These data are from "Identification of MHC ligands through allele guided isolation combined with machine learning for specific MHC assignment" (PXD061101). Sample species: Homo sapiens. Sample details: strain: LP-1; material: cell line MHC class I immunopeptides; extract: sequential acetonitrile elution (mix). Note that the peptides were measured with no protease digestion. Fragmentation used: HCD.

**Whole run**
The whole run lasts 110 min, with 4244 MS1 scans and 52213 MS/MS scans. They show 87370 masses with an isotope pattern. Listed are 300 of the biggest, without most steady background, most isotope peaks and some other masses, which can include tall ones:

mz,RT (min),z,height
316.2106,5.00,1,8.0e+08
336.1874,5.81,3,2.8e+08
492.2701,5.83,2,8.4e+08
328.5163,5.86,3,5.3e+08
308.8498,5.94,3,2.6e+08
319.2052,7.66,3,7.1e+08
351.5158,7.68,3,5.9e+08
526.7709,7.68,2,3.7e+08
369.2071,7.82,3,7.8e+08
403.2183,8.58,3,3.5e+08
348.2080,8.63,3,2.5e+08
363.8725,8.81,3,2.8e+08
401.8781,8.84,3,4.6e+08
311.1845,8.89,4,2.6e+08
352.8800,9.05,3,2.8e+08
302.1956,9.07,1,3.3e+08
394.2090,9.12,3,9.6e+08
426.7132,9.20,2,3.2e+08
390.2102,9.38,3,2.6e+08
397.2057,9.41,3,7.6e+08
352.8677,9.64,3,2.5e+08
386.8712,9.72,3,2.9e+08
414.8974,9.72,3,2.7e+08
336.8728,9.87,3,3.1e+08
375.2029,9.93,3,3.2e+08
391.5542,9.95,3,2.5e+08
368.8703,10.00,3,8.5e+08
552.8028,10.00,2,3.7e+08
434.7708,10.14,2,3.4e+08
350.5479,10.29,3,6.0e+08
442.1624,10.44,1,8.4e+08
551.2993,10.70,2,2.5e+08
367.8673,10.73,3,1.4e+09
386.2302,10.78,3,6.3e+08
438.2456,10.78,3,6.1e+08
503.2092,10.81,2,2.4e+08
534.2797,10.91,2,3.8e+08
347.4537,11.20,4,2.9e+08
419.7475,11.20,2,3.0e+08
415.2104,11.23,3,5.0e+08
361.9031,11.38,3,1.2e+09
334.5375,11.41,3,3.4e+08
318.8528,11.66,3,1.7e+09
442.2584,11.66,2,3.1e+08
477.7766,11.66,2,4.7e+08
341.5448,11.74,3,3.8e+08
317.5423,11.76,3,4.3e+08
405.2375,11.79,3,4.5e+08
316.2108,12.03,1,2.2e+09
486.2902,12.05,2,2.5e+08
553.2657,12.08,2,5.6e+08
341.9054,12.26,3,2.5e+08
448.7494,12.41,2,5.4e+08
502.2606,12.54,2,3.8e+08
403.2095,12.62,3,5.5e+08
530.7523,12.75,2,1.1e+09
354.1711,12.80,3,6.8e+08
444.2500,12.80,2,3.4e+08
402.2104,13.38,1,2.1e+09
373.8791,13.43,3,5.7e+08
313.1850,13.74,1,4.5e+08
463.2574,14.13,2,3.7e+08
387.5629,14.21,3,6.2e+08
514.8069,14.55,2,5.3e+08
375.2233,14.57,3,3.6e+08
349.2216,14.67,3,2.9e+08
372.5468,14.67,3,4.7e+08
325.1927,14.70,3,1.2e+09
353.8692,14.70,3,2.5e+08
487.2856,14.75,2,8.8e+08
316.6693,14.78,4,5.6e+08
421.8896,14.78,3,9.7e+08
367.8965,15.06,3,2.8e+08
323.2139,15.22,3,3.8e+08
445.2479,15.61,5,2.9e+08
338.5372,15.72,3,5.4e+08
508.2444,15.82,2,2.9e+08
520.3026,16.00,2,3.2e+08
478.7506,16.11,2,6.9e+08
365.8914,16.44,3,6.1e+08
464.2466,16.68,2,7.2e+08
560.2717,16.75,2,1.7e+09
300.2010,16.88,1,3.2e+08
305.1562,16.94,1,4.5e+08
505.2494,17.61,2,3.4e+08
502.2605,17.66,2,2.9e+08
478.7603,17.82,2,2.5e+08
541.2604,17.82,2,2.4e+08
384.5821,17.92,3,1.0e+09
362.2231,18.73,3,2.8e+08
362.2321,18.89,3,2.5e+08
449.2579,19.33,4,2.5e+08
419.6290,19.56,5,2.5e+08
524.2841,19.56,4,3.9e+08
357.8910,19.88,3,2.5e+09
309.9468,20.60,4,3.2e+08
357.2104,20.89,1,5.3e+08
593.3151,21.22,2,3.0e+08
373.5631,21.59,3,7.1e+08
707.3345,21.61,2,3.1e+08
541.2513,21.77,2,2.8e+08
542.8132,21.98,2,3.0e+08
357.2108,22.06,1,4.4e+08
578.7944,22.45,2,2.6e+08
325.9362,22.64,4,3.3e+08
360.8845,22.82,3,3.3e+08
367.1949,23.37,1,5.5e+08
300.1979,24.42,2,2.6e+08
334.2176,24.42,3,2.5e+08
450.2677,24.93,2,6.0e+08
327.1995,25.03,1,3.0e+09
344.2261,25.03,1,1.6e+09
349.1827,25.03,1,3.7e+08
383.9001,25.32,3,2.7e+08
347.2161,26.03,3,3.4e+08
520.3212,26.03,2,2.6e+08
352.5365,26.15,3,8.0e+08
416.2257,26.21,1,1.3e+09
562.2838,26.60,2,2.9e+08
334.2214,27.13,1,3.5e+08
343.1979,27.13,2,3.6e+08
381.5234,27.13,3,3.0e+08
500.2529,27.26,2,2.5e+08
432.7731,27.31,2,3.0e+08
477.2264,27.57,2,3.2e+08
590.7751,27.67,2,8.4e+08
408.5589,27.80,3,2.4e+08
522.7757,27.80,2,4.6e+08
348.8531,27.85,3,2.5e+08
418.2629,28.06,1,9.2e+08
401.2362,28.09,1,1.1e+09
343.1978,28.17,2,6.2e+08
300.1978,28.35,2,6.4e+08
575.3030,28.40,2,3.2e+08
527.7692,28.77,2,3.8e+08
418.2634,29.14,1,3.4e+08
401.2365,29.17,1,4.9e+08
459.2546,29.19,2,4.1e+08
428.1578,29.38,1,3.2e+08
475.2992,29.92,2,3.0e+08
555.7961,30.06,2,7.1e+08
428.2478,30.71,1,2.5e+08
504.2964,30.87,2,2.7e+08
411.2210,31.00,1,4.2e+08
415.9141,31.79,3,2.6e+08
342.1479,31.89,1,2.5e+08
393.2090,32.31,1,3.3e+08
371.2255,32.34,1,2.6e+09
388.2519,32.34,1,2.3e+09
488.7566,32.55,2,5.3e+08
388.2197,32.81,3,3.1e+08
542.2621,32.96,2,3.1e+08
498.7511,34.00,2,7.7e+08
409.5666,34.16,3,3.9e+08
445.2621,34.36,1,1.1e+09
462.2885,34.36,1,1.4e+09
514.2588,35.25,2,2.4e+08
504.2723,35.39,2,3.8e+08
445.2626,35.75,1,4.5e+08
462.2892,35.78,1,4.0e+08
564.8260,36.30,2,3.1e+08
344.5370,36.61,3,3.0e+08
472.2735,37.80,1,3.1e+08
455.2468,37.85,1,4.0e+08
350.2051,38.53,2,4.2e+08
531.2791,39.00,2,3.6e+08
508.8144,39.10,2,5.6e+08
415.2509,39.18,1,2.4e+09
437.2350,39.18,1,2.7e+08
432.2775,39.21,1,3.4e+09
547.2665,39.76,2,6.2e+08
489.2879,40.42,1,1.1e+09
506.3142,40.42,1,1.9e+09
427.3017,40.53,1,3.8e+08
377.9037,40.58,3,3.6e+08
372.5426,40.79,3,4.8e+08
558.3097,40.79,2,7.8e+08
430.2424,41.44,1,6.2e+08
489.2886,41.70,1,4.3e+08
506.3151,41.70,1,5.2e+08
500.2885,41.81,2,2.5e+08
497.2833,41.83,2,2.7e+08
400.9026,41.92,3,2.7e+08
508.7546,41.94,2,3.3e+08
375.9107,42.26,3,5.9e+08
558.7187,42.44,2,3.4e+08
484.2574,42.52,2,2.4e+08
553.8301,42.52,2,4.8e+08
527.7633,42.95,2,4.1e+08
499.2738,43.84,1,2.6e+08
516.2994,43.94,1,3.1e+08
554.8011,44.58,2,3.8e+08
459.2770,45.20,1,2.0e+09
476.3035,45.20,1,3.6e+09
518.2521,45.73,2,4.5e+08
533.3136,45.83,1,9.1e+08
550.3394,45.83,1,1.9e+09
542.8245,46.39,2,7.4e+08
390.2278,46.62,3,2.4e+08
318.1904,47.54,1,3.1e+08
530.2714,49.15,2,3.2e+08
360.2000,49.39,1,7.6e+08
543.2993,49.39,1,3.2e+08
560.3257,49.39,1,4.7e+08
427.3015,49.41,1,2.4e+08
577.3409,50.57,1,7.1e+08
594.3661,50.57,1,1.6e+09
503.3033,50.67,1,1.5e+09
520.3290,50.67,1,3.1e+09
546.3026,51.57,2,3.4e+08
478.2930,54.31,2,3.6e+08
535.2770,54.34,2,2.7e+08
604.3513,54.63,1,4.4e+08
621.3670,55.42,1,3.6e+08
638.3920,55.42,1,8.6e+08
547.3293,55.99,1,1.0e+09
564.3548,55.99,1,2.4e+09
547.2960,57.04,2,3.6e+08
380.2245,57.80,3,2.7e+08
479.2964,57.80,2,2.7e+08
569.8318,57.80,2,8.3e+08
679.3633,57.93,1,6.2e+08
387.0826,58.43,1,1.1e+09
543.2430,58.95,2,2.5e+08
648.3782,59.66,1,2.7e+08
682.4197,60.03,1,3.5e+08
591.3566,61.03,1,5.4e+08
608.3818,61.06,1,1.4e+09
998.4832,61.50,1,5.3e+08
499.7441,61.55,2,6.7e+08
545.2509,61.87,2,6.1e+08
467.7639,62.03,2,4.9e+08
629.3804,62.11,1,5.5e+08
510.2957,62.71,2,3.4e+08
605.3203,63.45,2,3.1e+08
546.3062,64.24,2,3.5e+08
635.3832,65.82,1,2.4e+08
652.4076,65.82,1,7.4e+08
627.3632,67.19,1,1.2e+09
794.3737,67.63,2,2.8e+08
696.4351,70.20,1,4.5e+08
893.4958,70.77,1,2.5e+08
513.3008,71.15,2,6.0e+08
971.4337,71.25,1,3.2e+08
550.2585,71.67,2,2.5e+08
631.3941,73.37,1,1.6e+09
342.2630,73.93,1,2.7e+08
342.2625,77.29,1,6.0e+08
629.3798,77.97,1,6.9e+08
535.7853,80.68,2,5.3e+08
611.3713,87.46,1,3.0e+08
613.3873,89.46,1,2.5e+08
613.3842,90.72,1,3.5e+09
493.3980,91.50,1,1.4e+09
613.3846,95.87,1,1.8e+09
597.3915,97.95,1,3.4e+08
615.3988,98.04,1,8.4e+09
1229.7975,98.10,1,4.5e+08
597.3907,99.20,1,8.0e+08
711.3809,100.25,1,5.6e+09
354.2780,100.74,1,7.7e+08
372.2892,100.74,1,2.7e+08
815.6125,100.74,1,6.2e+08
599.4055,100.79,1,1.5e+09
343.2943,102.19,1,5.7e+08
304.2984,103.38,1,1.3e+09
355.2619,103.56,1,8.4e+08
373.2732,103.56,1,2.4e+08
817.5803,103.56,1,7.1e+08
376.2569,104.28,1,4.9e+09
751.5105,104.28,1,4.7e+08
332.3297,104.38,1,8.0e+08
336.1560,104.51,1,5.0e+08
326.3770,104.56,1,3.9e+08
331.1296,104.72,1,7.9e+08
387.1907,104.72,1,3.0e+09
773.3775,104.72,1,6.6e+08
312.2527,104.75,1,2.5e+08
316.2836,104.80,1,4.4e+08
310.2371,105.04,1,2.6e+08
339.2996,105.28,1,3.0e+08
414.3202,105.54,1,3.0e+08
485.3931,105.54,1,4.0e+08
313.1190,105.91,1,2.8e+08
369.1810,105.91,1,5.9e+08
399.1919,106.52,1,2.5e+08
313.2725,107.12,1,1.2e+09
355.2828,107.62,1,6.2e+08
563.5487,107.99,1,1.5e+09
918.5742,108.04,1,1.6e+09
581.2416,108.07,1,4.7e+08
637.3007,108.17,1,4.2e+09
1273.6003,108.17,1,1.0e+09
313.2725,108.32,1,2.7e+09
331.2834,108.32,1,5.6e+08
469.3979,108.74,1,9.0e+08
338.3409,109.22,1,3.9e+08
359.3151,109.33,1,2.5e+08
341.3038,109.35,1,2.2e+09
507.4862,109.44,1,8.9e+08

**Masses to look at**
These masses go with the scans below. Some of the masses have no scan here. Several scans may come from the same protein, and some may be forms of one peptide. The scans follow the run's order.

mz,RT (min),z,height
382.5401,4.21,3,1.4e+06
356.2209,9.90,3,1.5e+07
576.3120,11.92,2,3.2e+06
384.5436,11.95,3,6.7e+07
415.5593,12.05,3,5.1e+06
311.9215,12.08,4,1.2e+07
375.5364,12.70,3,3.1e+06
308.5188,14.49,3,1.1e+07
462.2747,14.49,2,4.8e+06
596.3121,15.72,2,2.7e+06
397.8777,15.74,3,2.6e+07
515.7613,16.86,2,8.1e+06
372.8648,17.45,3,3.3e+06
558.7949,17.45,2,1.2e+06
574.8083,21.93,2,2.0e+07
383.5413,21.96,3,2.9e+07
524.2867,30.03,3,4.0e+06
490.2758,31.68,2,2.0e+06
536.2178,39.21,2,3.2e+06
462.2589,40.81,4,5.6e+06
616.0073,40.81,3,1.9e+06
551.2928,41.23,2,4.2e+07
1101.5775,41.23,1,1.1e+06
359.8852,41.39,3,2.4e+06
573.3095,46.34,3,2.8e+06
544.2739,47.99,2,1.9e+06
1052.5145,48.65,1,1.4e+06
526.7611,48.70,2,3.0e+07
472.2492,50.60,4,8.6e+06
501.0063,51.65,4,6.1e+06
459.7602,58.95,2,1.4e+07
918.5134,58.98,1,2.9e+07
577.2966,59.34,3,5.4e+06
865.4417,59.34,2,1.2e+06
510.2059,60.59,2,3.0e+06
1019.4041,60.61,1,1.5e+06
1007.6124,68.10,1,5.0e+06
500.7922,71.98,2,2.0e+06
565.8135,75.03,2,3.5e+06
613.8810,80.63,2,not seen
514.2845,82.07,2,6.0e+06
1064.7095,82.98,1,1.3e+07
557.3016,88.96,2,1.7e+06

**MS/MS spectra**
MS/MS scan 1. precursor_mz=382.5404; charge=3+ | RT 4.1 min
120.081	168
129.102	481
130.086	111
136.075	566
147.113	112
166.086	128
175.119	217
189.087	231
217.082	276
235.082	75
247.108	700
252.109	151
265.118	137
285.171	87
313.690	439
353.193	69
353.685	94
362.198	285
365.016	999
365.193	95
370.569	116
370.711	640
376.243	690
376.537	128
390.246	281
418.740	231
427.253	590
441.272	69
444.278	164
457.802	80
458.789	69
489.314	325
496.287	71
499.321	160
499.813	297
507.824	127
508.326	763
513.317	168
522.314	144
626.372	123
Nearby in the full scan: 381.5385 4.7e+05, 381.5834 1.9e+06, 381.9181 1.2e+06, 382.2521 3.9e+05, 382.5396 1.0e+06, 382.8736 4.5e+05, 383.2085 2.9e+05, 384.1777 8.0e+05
Assignments:
370.711: y(6)++
427.253: y(7)++
136.075: Imm-Y
313.690: y(5)++
489.314: y(4)+
362.198: y(6)-NH3++
390.246: y(3)+
418.740: y(7)-NH3++
175.119: y(1)+
265.118: a(2)+
376.537: parent-H2O+++
626.372: y(5)+
365.193: internal LNH
285.171: y(7)+++
Proposed sequence: EYLNHVSKR - confident
Source protein: Cullin-4A (CUL4A, Q13619)

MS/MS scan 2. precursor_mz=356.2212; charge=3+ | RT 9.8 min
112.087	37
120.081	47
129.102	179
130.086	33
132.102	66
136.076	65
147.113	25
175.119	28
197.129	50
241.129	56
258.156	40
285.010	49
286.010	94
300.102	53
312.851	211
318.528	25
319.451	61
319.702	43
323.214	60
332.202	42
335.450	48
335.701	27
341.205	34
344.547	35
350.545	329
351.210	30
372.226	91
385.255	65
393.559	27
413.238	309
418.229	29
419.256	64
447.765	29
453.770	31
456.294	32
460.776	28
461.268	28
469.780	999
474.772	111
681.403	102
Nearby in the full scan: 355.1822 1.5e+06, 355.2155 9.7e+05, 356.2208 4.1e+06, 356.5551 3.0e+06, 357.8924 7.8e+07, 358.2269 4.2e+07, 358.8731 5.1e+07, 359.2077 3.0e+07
Assignments:
469.780: y(8)++
350.545: parent-NH3+++
681.403: y(6)+
132.102: y(1)+
385.255: y(3)+
419.256: y(7)++
258.156: internal TR
112.087: Imm-R-NH3
341.205: y(6)++
456.294: y(4)+
461.268: y(8)-NH3++
460.776: y(8)-H2O++
Proposed sequence: KTRPQAPRL - confident
Source protein: Endoplasmic reticulum junction formation protein lunapark (LNPK, Q9C0E8)

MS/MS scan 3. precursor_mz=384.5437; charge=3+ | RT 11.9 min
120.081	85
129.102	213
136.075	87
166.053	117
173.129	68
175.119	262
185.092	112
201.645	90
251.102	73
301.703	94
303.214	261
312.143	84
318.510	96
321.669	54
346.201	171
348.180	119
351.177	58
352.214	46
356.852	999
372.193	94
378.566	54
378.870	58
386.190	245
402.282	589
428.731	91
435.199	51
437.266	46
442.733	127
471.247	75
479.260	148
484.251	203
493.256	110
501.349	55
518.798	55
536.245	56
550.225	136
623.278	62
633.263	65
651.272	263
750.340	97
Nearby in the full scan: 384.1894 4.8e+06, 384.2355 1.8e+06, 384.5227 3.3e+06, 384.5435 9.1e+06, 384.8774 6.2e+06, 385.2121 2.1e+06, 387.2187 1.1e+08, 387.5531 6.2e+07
Assignments:
402.282: y(3)+
651.272: b(5)+
175.119: y(1)+
303.214: y(2)+
346.201: y(8)+++
550.225: b(4)+
750.340: b(6)+
301.703: y(5)++
201.645: y(3)++
136.075: Imm-Y
251.102: a(2)+
633.263: b(5)-H2O+
623.278: a(5)+
378.870: parent-NH3+++
536.245: internal YRDT
501.349: y(4)+
518.798: y(8)++
435.199: b(3)+
437.266: y(7)++
Proposed sequence: DYRDTVVKR - confident
Source protein: Metal transporter CNNM3 (CNNM3, Q8NE01)

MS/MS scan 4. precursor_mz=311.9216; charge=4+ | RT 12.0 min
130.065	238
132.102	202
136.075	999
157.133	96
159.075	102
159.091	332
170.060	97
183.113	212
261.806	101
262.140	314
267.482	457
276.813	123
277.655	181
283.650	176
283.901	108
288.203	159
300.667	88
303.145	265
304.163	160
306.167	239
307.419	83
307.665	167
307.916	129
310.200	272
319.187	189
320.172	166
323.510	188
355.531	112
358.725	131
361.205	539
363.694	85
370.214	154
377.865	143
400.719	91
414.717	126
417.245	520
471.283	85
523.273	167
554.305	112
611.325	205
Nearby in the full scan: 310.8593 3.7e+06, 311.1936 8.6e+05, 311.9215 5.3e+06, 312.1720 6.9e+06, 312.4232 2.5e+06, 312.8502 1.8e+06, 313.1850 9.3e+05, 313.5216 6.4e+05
Assignments:
136.075: Imm-Y
361.205: y(8)+++
417.245: y(3)+
159.091: Imm-W
303.145: b(2)-NH3+
306.167: y(5)++
611.325: y(5)+
132.102: y(1)+
277.655: y(4)++
307.665: parent-NH3++++
320.172: b(2)+
288.203: y(2)+
370.214: y(6)++
307.916: parent-NH3++++ 13C
414.717: b(6)++
276.813: b(6)+++
554.305: y(4)+
471.283: internal RWK
307.419: parent-H2O++++
Proposed sequence: YRWKGHERL - confident
Source protein: LLGL scribble cell polarity complex component 2 (LLGL2, Q6P1M3)

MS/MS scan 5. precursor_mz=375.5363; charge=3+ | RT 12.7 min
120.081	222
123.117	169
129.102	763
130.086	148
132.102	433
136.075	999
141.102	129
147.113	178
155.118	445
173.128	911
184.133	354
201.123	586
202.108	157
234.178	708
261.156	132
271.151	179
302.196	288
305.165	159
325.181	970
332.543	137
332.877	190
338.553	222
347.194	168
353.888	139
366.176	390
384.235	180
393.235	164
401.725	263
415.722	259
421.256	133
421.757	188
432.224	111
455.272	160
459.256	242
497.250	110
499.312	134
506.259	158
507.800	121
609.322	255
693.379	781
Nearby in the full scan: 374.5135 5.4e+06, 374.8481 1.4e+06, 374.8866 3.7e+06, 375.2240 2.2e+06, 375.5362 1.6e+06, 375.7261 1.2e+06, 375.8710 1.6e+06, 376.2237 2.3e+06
Assignments:
136.075: Imm-Y
693.379: b(6)+
132.102: y(1)+
415.722: b(7)++
384.235: b(3)+
271.151: b(2)+
347.194: b(6)++
455.272: b(4)+
432.224: y(3)+
497.250: b(8)++
Proposed sequence: NRLATHHYL - confident
Source protein: Metal transporter CNNM3 (CNNM3, Q8NE01)

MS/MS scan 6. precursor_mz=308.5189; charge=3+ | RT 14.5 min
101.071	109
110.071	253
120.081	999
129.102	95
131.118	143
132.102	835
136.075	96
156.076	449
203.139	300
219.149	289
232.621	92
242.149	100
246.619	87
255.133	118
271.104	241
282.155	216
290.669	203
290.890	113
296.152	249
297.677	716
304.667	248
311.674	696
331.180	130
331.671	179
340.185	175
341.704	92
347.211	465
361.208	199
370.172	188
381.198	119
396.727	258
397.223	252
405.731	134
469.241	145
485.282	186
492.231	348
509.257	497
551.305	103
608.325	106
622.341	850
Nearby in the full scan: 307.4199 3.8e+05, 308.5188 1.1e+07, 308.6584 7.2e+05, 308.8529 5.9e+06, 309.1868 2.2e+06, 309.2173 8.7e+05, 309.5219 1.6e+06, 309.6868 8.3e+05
Assignments:
622.341: b(5)+
132.102: y(1)+
311.674: b(5)++
509.257: internal QSRH
203.139: y(2)+
396.727: b(7)++
110.071: Imm-H
397.223: y(7)-NH3++
361.208: b(6)++
485.282: b(4)+
405.731: y(7)++
381.198: internal SRH
101.071: Imm-Q
242.149: b(2)+
341.704: y(6)++
Proposed sequence: LQSRHVAL - fairly confident
Source protein: NudC domain-containing protein 2 (NUDCD2, Q8WVJ2)

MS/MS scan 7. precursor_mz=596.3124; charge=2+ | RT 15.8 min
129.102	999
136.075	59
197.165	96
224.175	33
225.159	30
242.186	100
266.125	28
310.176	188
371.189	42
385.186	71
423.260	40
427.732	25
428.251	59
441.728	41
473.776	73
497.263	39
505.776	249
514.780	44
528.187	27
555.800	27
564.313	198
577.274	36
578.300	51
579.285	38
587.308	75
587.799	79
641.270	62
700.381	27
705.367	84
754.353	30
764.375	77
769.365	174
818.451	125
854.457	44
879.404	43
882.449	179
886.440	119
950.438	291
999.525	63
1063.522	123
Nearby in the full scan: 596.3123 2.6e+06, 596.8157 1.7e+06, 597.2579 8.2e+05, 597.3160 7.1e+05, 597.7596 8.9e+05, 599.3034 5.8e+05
Assignments:
950.438: y(8)+
505.776: b(9)++
564.313: parent-CH4SO++
310.176: y(2)+
882.449: b(8)+
769.365: b(7)+
818.451: b(8)-CH4SO+
1063.522: y(9)+
886.440: y(8)-CH4SO+
242.186: b(2)+
705.367: b(7)-CH4SO+
587.799: parent-NH3++
764.375: y(6)+
587.308: parent-H2O++
385.186: b(7)++
999.525: y(9)-CH4SO+
428.251: b(4)+
136.075: Imm-Y
854.457: a(8)+
879.404: y(7)+
441.728: b(8)++
423.260: y(3)+
497.263: b(9)-NH3++
224.175: b(2)-H2O+
225.159: b(2)-NH3+
700.381: y(6)-CH4SO+
Proposed sequence: KIADM(ox)GHLKY - confident
Source protein: Proliferating cell nuclear antigen (PCNA, P12004)

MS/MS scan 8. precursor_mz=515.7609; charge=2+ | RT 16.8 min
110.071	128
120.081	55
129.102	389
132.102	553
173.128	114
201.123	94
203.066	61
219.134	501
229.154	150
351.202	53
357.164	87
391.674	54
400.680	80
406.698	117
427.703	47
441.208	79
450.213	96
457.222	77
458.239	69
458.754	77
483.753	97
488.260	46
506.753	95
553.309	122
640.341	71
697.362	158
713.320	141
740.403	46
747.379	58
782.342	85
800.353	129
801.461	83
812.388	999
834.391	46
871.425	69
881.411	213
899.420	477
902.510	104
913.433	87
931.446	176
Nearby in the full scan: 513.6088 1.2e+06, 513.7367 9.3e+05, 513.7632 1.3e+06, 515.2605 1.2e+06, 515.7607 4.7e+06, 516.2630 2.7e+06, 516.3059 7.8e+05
Assignments:
812.388: b(8)+
132.102: y(1)+
219.134: y(2)+
899.420: b(9)+
881.411: b(9)-H2O+
931.446: y(9)+
697.362: b(7)+
553.309: b(5)+
406.698: b(8)++
450.213: b(9)++
506.753: parent-H2O++
201.123: y(2)-H2O+
913.433: y(9)-H2O+
441.208: b(9)-H2O++
457.222: y(9)-H2O++
640.341: b(6)+
871.425: a(9)+
203.066: internal DS
834.391: y(8)+
Proposed sequence: VPRAESGDSL - confident
Source protein: Anillin (ANLN, Q9NQW6)

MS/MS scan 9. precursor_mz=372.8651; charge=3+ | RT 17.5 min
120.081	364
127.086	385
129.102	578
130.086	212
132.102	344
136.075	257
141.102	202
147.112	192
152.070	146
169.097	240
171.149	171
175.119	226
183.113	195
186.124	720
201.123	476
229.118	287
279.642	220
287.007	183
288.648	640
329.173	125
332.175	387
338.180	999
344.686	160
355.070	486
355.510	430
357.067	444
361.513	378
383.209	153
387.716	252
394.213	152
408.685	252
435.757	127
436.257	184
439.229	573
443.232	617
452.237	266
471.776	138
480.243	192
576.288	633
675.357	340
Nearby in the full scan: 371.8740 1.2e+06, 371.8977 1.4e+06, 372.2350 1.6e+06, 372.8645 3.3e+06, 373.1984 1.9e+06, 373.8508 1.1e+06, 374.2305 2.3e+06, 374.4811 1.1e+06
Assignments:
338.180: y(2)+
186.124: a(2)+
288.648: y(4)++
576.288: y(4)+
443.232: y(7)-H2O++
439.229: y(3)+
201.123: internal VE-CO
675.357: y(5)+
229.118: internal VE
452.237: y(7)++
136.075: Imm-Y
387.716: y(6)++
175.119: y(1)+
279.642: y(4)-H2O++
329.173: y(5)-H2O++
Proposed sequence: NVEVVHTYR - confident
Source protein: Protein NDRG1 (NDRG1, Q92597)

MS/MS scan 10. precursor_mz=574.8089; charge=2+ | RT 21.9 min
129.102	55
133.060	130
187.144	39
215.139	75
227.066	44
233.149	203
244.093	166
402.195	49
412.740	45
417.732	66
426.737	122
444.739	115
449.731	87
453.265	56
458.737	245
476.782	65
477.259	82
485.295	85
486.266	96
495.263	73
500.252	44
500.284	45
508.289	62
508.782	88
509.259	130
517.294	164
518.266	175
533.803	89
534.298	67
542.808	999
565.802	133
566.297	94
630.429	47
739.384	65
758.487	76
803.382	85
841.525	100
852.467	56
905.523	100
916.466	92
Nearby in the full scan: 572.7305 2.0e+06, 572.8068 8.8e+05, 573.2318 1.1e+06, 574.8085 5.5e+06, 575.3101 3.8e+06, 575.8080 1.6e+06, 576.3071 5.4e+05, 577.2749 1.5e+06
Assignments:
542.808: parent-CH4SO++
458.737: b(7)++
233.149: y(2)+
244.093: b(2)+
517.294: y(8)++
565.802: parent-H2O++
509.259: b(8)++
841.525: y(7)-CH4SO+
905.523: y(7)+
566.297: parent-NH3++
916.466: b(7)+
508.782: y(8)-NH3++
449.731: b(7)-H2O++
485.295: y(8)-CH4SO++
803.382: b(6)+
758.487: y(6)+
215.139: y(2)-H2O+
739.384: b(6)-CH4SO+
508.289: y(8)-H2O++
852.467: b(7)-CH4SO+
453.265: y(7)++
402.195: b(6)++
630.429: y(5)+
227.066: b(2)-NH3+
500.252: b(8)-H2O++
Proposed sequence: DQM(ox)QRKLTL - confident
Source protein: NudC domain-containing protein 2 (NUDCD2, Q8WVJ2)

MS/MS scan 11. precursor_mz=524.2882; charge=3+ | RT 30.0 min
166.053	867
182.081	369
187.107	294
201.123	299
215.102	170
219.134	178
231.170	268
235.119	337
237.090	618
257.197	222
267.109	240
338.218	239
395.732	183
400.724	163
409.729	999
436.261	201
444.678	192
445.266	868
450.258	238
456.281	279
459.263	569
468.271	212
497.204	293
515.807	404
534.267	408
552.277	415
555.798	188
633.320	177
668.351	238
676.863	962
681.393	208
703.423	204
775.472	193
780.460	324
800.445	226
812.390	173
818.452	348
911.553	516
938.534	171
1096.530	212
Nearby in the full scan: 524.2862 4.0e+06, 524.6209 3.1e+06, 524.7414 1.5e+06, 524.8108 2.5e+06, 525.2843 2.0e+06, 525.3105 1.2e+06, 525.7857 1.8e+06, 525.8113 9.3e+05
Assignments:
676.863: b(11)++
201.123: y(2)-H2O+
668.351: b(11)-NH3++
257.197: b(2)+
775.472: b(6)+
219.134: y(2)+
633.320: y(6)+
938.534: b(7)+
Proposed sequence: KKLIEYYKNGDLS - fairly confident
Source protein: Glucosamine-6-phosphate deaminase 1 (GNPDA1, P46926)
Apparently also in the isolation window: HPIKQVDVL (2+), giving y(2)+ 231.170, b(2)+ 235.119, y(4)+ 445.266, b(6)+ 703.423, b(7)+ 818.452, y(8)+ 911.553

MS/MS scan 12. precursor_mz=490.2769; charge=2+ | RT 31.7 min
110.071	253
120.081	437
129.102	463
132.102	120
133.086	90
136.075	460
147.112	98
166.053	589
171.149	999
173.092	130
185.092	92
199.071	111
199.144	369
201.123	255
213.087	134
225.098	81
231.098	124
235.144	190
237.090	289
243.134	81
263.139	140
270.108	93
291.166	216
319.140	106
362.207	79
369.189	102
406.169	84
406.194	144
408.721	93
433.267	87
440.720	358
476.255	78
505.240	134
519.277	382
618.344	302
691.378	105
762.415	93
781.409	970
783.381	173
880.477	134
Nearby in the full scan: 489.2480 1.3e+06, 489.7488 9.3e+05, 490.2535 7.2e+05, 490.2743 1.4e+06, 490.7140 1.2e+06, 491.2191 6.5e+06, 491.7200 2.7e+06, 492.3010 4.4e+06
Assignments:
171.149: a(2)+
781.409: y(7)+
129.102: y(1)-H2O+
136.075: Imm-Y
519.277: y(5)+
199.144: b(2)+
618.344: y(6)+
291.166: y(3)+
235.144: internal VY-CO
406.194: y(4)+
263.139: internal VY
880.477: y(8)+
147.112: y(1)+
362.207: b(3)+
Proposed sequence: VVYVIDSGK - confident
Source protein: Putative ATP-dependent RNA helicase DHX57 (DHX57, Q6P158)

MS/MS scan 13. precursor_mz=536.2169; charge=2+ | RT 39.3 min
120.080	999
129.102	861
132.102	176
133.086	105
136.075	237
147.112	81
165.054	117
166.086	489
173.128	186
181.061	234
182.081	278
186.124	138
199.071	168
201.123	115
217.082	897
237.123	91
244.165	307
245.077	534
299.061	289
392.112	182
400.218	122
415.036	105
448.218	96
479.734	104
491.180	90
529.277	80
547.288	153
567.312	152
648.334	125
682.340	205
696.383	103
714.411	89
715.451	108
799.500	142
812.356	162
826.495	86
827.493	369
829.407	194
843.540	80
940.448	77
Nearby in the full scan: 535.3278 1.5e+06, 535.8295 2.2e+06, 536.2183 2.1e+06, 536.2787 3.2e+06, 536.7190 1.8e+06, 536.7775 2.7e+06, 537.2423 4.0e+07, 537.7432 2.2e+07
Assignments:
120.080: Imm-F
217.082: a(2)+
245.077: b(2)+
166.086: y(1)+
392.112: b(3)+
237.123: y(2)+
491.180: b(4)+
Proposed sequence: DEM(ox)VTDQAF - confident
Source protein: Laminin subunit gamma-1 (LAMC1, P11047)

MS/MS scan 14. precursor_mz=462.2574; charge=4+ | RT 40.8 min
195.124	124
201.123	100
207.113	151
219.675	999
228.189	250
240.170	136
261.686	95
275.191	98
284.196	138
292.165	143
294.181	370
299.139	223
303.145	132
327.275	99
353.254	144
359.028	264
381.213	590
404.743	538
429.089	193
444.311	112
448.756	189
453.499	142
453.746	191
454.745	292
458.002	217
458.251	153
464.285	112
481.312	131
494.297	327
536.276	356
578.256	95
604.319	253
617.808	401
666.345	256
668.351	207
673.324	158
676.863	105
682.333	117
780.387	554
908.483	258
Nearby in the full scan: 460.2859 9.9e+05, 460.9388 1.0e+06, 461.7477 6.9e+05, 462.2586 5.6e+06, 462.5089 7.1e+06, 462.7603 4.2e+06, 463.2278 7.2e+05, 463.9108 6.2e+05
Against scan 11, this peptide measures about 275.16 Da heavier. Shared peaks include that scan's b(11)++. Shifted by that mass: scan 11's y(2)+ to 494.297 (y(4)+ here), y(6)+ to 908.483 (y(8)+ here).
Assignments:
381.213: y(3)+
780.387: y(7)+
617.808: y(10)++
294.181: y(2)+
536.276: y(9)++
494.297: y(4)+
454.745: y(8)++
908.483: y(8)+
666.345: y(6)+
458.002: parent-NH3++++
668.351: b(11)-NH3++
673.324: y(11)-H2O++
458.251: parent-NH3++++ 13C
353.254: b(3)-NH3+
292.165: internal YK
240.170: b(2)-NH3+
682.333: y(11)++
676.863: b(11)++
201.123: internal LS
Proposed sequence: KKLIEYYKNGDLSFK - confident
Source protein: Glucosamine-6-phosphate deaminase 1 (GNPDA1, P46926)

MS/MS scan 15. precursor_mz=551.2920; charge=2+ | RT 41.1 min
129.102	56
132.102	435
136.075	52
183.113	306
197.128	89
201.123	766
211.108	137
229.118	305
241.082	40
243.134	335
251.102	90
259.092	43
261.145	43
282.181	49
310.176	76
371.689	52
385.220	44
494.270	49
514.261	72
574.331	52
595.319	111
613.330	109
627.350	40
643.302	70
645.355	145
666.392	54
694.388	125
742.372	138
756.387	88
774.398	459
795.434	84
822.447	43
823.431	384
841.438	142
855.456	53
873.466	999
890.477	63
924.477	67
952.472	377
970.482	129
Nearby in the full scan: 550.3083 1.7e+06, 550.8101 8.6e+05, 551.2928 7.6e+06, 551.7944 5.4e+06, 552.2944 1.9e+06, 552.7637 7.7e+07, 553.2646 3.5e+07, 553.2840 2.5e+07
Assignments:
873.466: y(7)+
201.123: a(2)+
774.398: y(6)+
132.102: y(1)+
823.431: b(7)-H2O+
952.472: b(8)-H2O+
243.134: y(2)-H2O+
229.118: b(2)+
645.355: y(5)+
841.438: b(7)+
211.108: b(2)-H2O+
970.482: b(8)+
694.388: b(6)-H2O+
595.319: b(5)-H2O+
613.330: b(5)+
756.387: y(6)-H2O+
310.176: b(3)-H2O+
514.261: internal ERVE
855.456: y(7)-H2O+
385.220: internal VER
261.145: y(2)+
259.092: internal EE
627.350: y(5)-H2O+
241.082: internal EE-H2O
Proposed sequence: EVVERVEEL - confident
Source protein: Probable helicase with zinc finger domain (HELZ, P42694)

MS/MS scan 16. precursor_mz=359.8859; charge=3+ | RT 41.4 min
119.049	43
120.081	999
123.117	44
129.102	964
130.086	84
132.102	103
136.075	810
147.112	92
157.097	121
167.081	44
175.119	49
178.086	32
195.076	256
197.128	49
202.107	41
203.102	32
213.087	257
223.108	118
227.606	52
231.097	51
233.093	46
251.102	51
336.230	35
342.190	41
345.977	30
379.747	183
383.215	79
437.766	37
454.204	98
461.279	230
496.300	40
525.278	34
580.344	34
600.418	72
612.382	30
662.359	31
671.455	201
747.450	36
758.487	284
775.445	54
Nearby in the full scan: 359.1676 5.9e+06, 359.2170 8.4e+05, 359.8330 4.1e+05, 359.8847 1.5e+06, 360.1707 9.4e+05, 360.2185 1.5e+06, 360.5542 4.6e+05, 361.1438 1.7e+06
Assignments:
129.102: a(2)+
136.075: Imm-Y
758.487: y(7)+
461.279: y(8)++
671.455: y(6)+
379.747: y(7)++
157.097: b(2)+
223.108: internal YS-CO
147.112: y(1)+
130.086: y(1)-NH3+
600.418: y(5)+
251.102: internal YS
233.093: internal YS-H2O
336.230: y(6)++
Proposed sequence: GVYSALRALK - confident
Source protein: Protein phosphatase 1 regulatory subunit 15B (PPP1R15B, Q5SWA1)

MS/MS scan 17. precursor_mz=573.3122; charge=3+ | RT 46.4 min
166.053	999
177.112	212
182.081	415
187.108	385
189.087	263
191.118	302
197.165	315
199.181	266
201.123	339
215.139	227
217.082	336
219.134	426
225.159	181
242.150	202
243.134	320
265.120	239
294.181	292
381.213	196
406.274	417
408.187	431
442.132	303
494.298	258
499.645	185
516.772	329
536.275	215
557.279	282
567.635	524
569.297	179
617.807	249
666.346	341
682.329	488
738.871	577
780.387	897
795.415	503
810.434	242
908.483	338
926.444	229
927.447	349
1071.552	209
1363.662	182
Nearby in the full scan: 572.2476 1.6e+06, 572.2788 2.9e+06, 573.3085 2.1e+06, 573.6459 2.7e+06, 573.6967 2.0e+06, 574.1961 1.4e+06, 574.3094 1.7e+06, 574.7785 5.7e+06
Against scan 14, this peptide measures about 128.09 Da lighter. Shared peaks include scan 14's y(3)+, y(4)+, y(6)+, y(7)+, y(8)+, y(9)++, y(10)++ and y(11)++.
Assignments:
780.387: y(7)+
738.871: y(12)++
567.635: parent-NH3+++
795.415: y(13)++
682.329: y(11)++
666.346: y(6)+
201.123: internal LS
908.483: y(8)+
243.134: internal IE
294.181: y(2)+
494.298: y(4)+
617.807: y(10)++
810.434: b(6)+
215.139: internal IE-CO
536.275: y(9)++
1071.552: y(9)+
381.213: y(3)+
1363.662: y(11)+
225.159: b(2)-NH3+
Proposed sequence: KLIEYYKNGDLSFK - confident
Source protein: Glucosamine-6-phosphate deaminase 1 (GNPDA1, P46926)

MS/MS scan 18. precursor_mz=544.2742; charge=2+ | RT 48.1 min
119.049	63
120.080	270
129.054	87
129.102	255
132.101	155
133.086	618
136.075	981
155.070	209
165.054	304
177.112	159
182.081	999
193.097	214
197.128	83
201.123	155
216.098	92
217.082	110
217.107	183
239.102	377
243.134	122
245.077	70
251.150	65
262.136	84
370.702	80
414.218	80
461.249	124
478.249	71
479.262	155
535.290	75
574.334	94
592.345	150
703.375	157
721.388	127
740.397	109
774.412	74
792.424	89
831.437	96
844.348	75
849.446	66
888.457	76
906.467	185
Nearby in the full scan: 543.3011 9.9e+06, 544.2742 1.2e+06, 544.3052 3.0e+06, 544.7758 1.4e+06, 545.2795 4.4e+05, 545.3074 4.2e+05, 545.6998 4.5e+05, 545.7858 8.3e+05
Assignments:
182.081: y(1)+
136.075: Imm-Y
239.102: y(2)+
906.467: b(9)+
703.375: b(6)-H2O+
201.123: a(2)+
479.262: b(4)+
592.345: b(5)+
721.388: b(6)+
461.249: b(4)-H2O+
243.134: internal LE
831.437: b(8)-H2O+
574.334: b(5)-H2O+
792.424: b(7)+
888.457: b(9)-H2O+
774.412: b(7)-H2O+
849.446: b(8)+
251.150: internal IH
Proposed sequence: EVIHLEAGGY - confident
Source protein: Alsin (ALS2, Q96Q42)

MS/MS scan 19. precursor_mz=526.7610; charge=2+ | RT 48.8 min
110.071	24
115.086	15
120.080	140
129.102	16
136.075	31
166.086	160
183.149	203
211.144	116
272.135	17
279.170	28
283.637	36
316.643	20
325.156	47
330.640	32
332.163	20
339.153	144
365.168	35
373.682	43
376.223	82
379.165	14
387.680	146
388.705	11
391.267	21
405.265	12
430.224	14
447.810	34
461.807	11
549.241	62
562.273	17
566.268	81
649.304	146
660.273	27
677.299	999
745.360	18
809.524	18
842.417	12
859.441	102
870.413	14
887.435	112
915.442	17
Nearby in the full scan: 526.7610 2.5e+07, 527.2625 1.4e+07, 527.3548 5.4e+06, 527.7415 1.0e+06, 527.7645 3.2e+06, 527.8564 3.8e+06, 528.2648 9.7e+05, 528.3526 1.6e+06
Assignments:
677.299: b(6)+
183.149: internal PL-CO
166.086: y(1)+
649.304: a(6)+
387.680: b(7)++
339.153: b(6)++
120.080: Imm-F
211.144: internal PL
887.435: b(8)+
859.441: a(8)+
376.223: y(3)+
549.241: b(5)+
330.640: b(6)-NH3++
136.075: Imm-Y
279.170: y(2)+
660.273: b(6)-NH3+
272.135: b(2)+
870.413: b(8)-NH3+
379.165: b(7)-NH3++
Proposed sequence: DRYGGQPLF - confident
Source protein: Heterogeneous nuclear ribonucleoprotein U-like protein 2 (HNRNPUL2, Q1KMD3)

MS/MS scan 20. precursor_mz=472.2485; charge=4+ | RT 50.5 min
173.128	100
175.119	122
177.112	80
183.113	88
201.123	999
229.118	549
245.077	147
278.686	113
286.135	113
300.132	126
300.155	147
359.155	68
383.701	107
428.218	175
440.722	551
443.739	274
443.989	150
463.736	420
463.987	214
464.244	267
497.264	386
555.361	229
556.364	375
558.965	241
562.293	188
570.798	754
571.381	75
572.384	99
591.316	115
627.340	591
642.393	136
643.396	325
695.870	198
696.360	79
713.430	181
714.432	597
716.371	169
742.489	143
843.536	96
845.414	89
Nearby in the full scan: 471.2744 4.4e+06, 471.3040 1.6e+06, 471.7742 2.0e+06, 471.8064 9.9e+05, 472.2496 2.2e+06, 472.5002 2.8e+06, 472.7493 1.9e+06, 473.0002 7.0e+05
Assignments:
570.798: y(9)++
627.340: y(10)++
440.722: y(7)++
497.264: y(8)++
443.739: y(15)++++
464.244: y(11)+++
558.965: y(14)+++
695.870: y(11)++
443.989: y(15)++++ 13C
175.119: y(1)+
591.316: y(15)+++
383.701: y(6)++
Proposed sequence: NPGNLHLFINAYNSRR - confident
Source protein: Protein NDRG1 (NDRG1, Q92597)

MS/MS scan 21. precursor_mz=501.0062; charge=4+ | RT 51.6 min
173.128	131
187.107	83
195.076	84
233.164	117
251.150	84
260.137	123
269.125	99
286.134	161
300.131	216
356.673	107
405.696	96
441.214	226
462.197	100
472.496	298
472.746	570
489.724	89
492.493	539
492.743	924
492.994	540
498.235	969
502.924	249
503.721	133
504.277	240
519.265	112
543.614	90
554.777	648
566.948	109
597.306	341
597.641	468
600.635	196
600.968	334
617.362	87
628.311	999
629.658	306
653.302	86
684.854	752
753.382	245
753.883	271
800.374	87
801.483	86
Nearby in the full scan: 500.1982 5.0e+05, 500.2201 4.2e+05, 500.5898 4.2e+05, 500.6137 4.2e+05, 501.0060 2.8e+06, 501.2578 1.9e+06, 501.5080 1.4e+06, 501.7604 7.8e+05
Against scan 20, this peptide measures about 115.03 Da heavier. Shifted by that mass, divided by the ion's charge: scan 20's y(6)++ to 441.214 (y(7)++ here), y(7)++ to 498.235 (y(8)++ here), y(8)++ to 554.777 (y(9)++ here), y(9)++ to 628.311 (y(10)++ here), y(10)++ to 684.854 (y(11)++ here).
Assignments:
628.311: y(10)++
498.235: y(8)++
684.854: y(11)++
554.777: y(9)++
472.746: y(16)++++ 13C
597.641: y(15)+++ 13C
597.306: y(15)+++
629.658: y(16)+++
472.496: y(16)++++
753.883: y(12)++ 13C
753.382: y(12)++
441.214: y(7)++
519.265: internal PGNLH
269.125: b(3)+
405.696: y(6)++
489.724: y(8)-NH3++
195.076: b(2)-NH3+
251.150: internal LH
Proposed sequence: NPGNLHLFINAYNSRRD - confident
Source protein: Protein NDRG1 (NDRG1, Q92597)

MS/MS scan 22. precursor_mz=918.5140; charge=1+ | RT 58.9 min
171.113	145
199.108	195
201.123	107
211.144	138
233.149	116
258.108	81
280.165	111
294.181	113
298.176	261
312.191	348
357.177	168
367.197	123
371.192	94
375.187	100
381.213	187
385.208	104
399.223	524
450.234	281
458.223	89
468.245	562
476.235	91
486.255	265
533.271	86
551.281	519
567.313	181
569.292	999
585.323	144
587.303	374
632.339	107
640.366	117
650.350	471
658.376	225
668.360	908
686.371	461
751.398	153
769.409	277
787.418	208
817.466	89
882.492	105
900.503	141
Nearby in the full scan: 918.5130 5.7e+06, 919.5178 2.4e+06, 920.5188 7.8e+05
Assignments:
569.292: b(6)-H2O+
668.360: b(7)-H2O+
468.245: b(5)-H2O+
399.223: b(4)+
686.371: b(7)+
587.303: b(6)+
312.191: b(3)+
769.409: b(8)-H2O+
486.255: b(5)+
298.176: internal PLS
658.376: a(7)+
787.418: b(8)+
199.108: b(2)+
381.213: b(4)-H2O+
171.113: a(2)+
585.323: internal PLSSTV
900.503: parent-H2O+
211.144: internal PL
233.149: y(2)+
280.165: internal PLS-H2O
201.123: internal LS
385.208: internal PLSS
375.187: internal SSTV
817.466: y(8)+
Proposed sequence: TPLSSTVTL - confident
Source protein: Proliferating cell nuclear antigen (PCNA, P12004)

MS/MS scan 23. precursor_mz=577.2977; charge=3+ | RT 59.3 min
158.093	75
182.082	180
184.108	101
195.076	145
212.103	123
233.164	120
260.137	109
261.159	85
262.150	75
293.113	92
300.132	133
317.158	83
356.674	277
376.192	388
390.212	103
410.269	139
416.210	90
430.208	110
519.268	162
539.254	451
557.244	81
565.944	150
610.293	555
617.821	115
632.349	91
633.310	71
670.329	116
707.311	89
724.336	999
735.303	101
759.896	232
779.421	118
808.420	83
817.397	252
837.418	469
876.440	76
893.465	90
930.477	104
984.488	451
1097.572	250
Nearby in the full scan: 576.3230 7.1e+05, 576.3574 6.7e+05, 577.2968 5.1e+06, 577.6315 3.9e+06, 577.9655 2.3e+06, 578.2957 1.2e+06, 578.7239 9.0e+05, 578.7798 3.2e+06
Assignments:
724.336: y(6)+
610.293: y(5)+
837.418: y(7)+
539.254: y(4)+
984.488: y(8)+
376.192: y(3)+
1097.572: y(9)+
759.896: y(13)++
519.268: internal PGNLH
195.076: b(2)-NH3+
212.103: b(2)+
233.164: internal LF-CO
617.821: y(10)++
184.108: a(2)+
632.349: internal PGNLHL
893.465: b(8)+
707.311: y(6)-NH3+
261.159: internal LF
317.158: b(6)++
808.420: y(14)++
876.440: b(8)-NH3+
262.150: y(2)+
158.093: y(1)-NH3+
633.310: b(6)+
Proposed sequence: NPGNLHLFINAYNSR - confident
Source protein: Protein NDRG1 (NDRG1, Q92597)

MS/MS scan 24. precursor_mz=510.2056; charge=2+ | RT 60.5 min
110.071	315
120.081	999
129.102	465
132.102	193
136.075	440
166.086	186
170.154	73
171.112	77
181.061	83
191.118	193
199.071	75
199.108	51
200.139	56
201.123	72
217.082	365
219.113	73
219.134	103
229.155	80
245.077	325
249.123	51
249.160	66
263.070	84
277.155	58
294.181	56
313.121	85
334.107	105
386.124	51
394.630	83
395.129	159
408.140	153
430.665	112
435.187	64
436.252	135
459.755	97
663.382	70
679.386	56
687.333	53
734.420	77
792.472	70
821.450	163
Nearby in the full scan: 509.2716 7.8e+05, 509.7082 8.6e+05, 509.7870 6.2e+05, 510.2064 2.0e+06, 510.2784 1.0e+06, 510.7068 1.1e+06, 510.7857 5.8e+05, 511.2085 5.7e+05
Assignments:
120.081: Imm-F
136.075: Imm-Y
217.082: a(2)+
245.077: b(2)+
166.086: y(1)+
408.140: b(3)+
334.107: internal ADM(ox)
313.121: y(2)+
263.070: internal DM(ox)
249.160: internal YI-CO
435.187: y(4)-CH4SO+
277.155: internal YI
249.123: y(2)-CH4SO+
Proposed sequence: DEYIADM(ox)F - fairly confident
Source protein: Reticulocalbin-1 (RCN1, Q15293)

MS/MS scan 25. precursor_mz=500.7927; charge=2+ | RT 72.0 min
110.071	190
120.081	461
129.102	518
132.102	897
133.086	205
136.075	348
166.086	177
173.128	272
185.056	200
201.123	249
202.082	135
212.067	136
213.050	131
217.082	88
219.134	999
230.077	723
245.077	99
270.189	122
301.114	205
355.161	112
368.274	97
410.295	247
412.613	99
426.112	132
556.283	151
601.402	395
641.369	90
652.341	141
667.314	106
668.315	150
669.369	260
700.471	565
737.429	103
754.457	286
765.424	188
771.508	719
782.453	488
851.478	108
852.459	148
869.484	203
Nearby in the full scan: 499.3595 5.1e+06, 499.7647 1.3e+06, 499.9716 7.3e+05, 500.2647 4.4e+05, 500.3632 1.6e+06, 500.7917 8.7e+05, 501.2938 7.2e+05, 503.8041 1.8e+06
Assignments:
219.134: y(2)+
132.102: y(1)+
230.077: b(2)+
771.508: y(7)+
700.471: y(6)+
782.453: b(7)+
601.402: y(5)+
754.457: a(7)+
669.369: b(6)+
201.123: y(2)-H2O+
301.114: b(3)+
869.484: b(8)+
765.424: b(7)-NH3+
556.283: b(5)+
852.459: b(8)-NH3+
652.341: b(6)-NH3+
212.067: b(2)-H2O+
202.082: a(2)+
213.050: b(2)-NH3+
851.478: b(8)-H2O+
641.369: a(6)+
Proposed sequence: DNAVRLLSL - confident
Source protein: Leucine-rich repeat-containing protein 73 (LRRC73, Q5JTD7)

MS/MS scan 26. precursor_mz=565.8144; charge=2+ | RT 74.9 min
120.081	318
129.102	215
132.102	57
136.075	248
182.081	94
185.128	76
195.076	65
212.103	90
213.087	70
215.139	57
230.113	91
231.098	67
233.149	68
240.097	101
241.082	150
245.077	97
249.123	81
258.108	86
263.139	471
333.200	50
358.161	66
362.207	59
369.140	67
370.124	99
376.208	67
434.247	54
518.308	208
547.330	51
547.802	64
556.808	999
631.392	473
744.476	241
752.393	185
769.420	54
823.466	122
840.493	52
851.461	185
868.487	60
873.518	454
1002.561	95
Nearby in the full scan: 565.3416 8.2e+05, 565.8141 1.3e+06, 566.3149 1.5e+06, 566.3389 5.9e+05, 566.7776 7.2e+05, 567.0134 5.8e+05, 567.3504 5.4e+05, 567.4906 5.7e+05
Assignments:
556.808: parent-H2O++
631.392: y(5)+
263.139: y(2)+
873.518: y(7)+
120.081: Imm-F
744.476: y(6)+
518.308: y(4)+
752.393: b(6)-NH3+
851.461: b(7)-NH3+
241.082: b(2)-NH3+
240.097: b(2)-H2O+
370.124: b(3)-NH3+
1002.561: y(8)+
230.113: a(2)+
258.108: b(2)+
369.140: b(3)-H2O+
376.208: b(6)-H2O++
868.487: b(7)+
362.207: y(3)+
769.420: b(6)+
840.493: a(7)+
Proposed sequence: QEEILRVPF - confident
Source protein: Endoplasmic reticulum lectin 1 (ERLEC1, Q96DZ1)

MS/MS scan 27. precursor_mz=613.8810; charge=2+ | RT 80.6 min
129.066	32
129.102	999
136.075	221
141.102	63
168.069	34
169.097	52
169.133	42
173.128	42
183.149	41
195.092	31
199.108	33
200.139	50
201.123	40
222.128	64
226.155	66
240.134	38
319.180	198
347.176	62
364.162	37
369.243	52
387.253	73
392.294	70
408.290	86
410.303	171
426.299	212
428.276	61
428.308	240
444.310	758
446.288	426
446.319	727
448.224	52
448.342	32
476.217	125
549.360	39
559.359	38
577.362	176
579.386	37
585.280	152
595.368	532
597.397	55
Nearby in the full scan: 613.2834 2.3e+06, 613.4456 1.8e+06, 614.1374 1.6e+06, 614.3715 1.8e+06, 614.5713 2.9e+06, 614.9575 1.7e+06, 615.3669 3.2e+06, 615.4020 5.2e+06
Assignments: none made
Proposed sequence: none found

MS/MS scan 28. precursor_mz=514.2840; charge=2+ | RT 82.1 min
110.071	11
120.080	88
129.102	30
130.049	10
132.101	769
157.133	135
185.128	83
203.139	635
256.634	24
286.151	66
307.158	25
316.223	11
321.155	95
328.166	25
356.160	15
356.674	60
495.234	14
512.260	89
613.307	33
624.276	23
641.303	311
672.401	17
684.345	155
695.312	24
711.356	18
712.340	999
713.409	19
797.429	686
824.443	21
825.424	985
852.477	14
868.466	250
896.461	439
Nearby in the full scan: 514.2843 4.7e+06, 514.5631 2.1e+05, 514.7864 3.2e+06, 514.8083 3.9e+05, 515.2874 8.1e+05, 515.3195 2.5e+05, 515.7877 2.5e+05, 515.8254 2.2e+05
Assignments:
712.340: b(6)+
825.424: b(7)+
132.101: y(1)+
797.429: a(7)+
203.139: y(2)+
896.461: b(8)+
641.303: b(5)+
868.466: a(8)+
684.345: a(6)+
321.155: b(5)++
512.260: b(4)+
120.080: Imm-F
185.128: y(2)-H2O+
286.151: internal RE
356.674: b(6)++
613.307: a(5)+
328.166: a(3)+
256.634: b(4)++
695.312: b(6)-NH3+
624.276: b(5)-NH3+
672.401: y(6)+
356.160: b(3)+
495.234: b(4)-NH3+
316.223: y(3)+
Proposed sequence: (pyro)-QPFREAIAL - confident
Source protein: HUWE1-associated protein modifying stress responses 1 (HAPSTR1, Q14CZ0)

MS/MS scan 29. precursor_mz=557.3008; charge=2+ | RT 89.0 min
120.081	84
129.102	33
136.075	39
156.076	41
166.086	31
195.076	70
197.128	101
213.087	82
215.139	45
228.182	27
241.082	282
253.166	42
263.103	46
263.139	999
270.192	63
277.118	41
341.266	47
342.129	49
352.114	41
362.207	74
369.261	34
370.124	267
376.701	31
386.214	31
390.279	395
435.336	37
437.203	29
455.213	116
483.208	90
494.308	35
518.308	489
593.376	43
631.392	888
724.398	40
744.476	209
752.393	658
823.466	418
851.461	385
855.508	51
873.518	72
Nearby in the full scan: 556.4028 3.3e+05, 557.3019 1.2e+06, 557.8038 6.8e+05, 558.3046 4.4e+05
Against scan 26, this peptide measures about 17.03 Da lighter. Shared peaks include that scan's y(2)+, y(3)+, y(4)+, y(5)+, y(6)+ and y(7)+. Moved by the same mass: that scan's b(2)+ to 241.082, b(6)+ to 752.393, b(7)+ to 851.461.
Assignments:
263.139: y(2)+
631.392: y(5)+
752.393: b(6)+
518.308: y(4)+
823.466: a(7)+
851.461: b(7)+
241.082: b(2)+
370.124: b(3)+
744.476: y(6)+
455.213: a(4)+
197.128: internal VP
483.208: b(4)+
120.081: Imm-F
213.087: a(2)+
362.207: y(3)+
873.518: y(7)+
270.192: internal LR
855.508: y(7)-H2O+
342.129: a(3)+
352.114: b(3)-H2O+
724.398: a(6)+
369.261: internal LRV
166.086: y(1)+
376.701: b(6)++
Proposed sequence: (pyro)-QEEILRVPF - confident
Source protein: Endoplasmic reticulum lectin 1 (ERLEC1, Q96DZ1)

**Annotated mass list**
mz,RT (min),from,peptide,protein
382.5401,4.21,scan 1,EYLNHVSKR,CUL4A
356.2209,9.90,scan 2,KTRPQAPRL,LNPK
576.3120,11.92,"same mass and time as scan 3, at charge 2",DYRDTVVKR,CNNM3
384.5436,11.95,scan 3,DYRDTVVKR,CNNM3
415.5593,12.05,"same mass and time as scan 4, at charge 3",YRWKGHERL,LLGL2
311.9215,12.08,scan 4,YRWKGHERL,LLGL2
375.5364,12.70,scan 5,NRLATHHYL,CNNM3
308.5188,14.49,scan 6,LQSRHVAL,NUDCD2
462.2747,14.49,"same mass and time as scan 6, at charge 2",LQSRHVAL,NUDCD2
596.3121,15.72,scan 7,KIADM(ox)GHLKY,PCNA
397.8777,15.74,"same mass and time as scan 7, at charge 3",KIADM(ox)GHLKY,PCNA
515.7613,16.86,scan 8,VPRAESGDSL,ANLN
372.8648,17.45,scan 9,NVEVVHTYR,NDRG1
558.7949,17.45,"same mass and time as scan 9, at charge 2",NVEVVHTYR,NDRG1
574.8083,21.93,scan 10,DQM(ox)QRKLTL,NUDCD2
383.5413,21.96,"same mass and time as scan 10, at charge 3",DQM(ox)QRKLTL,NUDCD2
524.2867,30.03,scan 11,KKLIEYYKNGDLS,GNPDA1
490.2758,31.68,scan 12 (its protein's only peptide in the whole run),VVYVIDSGK,DHX57 (rests on one peptide)
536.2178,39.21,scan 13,DEM(ox)VTDQAF,LAMC1
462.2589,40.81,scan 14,KKLIEYYKNGDLSFK,GNPDA1
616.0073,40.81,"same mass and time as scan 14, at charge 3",KKLIEYYKNGDLSFK,GNPDA1
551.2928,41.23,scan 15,EVVERVEEL,HELZ
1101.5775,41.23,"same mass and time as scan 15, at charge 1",EVVERVEEL,HELZ
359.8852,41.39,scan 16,GVYSALRALK,PPP1R15B
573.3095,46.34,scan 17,KLIEYYKNGDLSFK,GNPDA1
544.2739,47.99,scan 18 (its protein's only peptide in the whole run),EVIHLEAGGY,ALS2 (rests on one peptide)
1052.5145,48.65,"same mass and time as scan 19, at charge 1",DRYGGQPLF,HNRNPUL2
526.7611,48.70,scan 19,DRYGGQPLF,HNRNPUL2
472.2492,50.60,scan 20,NPGNLHLFINAYNSRR,NDRG1
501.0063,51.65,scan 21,NPGNLHLFINAYNSRRD,NDRG1
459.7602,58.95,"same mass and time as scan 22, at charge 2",TPLSSTVTL,PCNA
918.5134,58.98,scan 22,TPLSSTVTL,PCNA
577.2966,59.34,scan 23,NPGNLHLFINAYNSR,NDRG1
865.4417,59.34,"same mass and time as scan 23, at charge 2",NPGNLHLFINAYNSR,NDRG1
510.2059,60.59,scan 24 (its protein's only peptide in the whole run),DEYIADM(ox)F,RCN1 (rests on one peptide)
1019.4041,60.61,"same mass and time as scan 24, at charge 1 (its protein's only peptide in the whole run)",DEYIADM(ox)F,RCN1 (rests on one peptide)
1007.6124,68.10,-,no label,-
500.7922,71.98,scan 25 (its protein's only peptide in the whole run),DNAVRLLSL,LRRC73 (rests on one peptide)
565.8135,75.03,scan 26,QEEILRVPF,ERLEC1
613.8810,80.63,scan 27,no label,-
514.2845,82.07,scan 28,(pyro)-QPFREAIAL,HAPSTR1
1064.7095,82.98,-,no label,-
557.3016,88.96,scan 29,(pyro)-QEEILRVPF,ERLEC1

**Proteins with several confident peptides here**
- Scans 3 and 5: 2 peptides of Metal transporter CNNM3 (CNNM3, Q8NE01). These scans cover residues 455-463 and 540-548 of its 707 residues.
- Scans 6 and 10: 2 peptides of NudC domain-containing protein 2 (NUDCD2, Q8WVJ2). These scans cover residues 47-54 and 116-124 of its 157 residues.
- Scans 7 and 22: 2 peptides of Proliferating cell nuclear antigen (PCNA, P12004). These scans cover residues 219-227 and 240-249 of its 261 residues.
- Scans 9, 20, 21 and 23: 4 peptides of Protein NDRG1 (NDRG1, Q92597). These scans cover residues 204-212 and 220-236 of its 394 residues.
- Scans 11, 14 and 17: 3 peptides of Glucosamine-6-phosphate deaminase 1 (GNPDA1, P46926). These scans cover residues 50-64 of its 289 residues.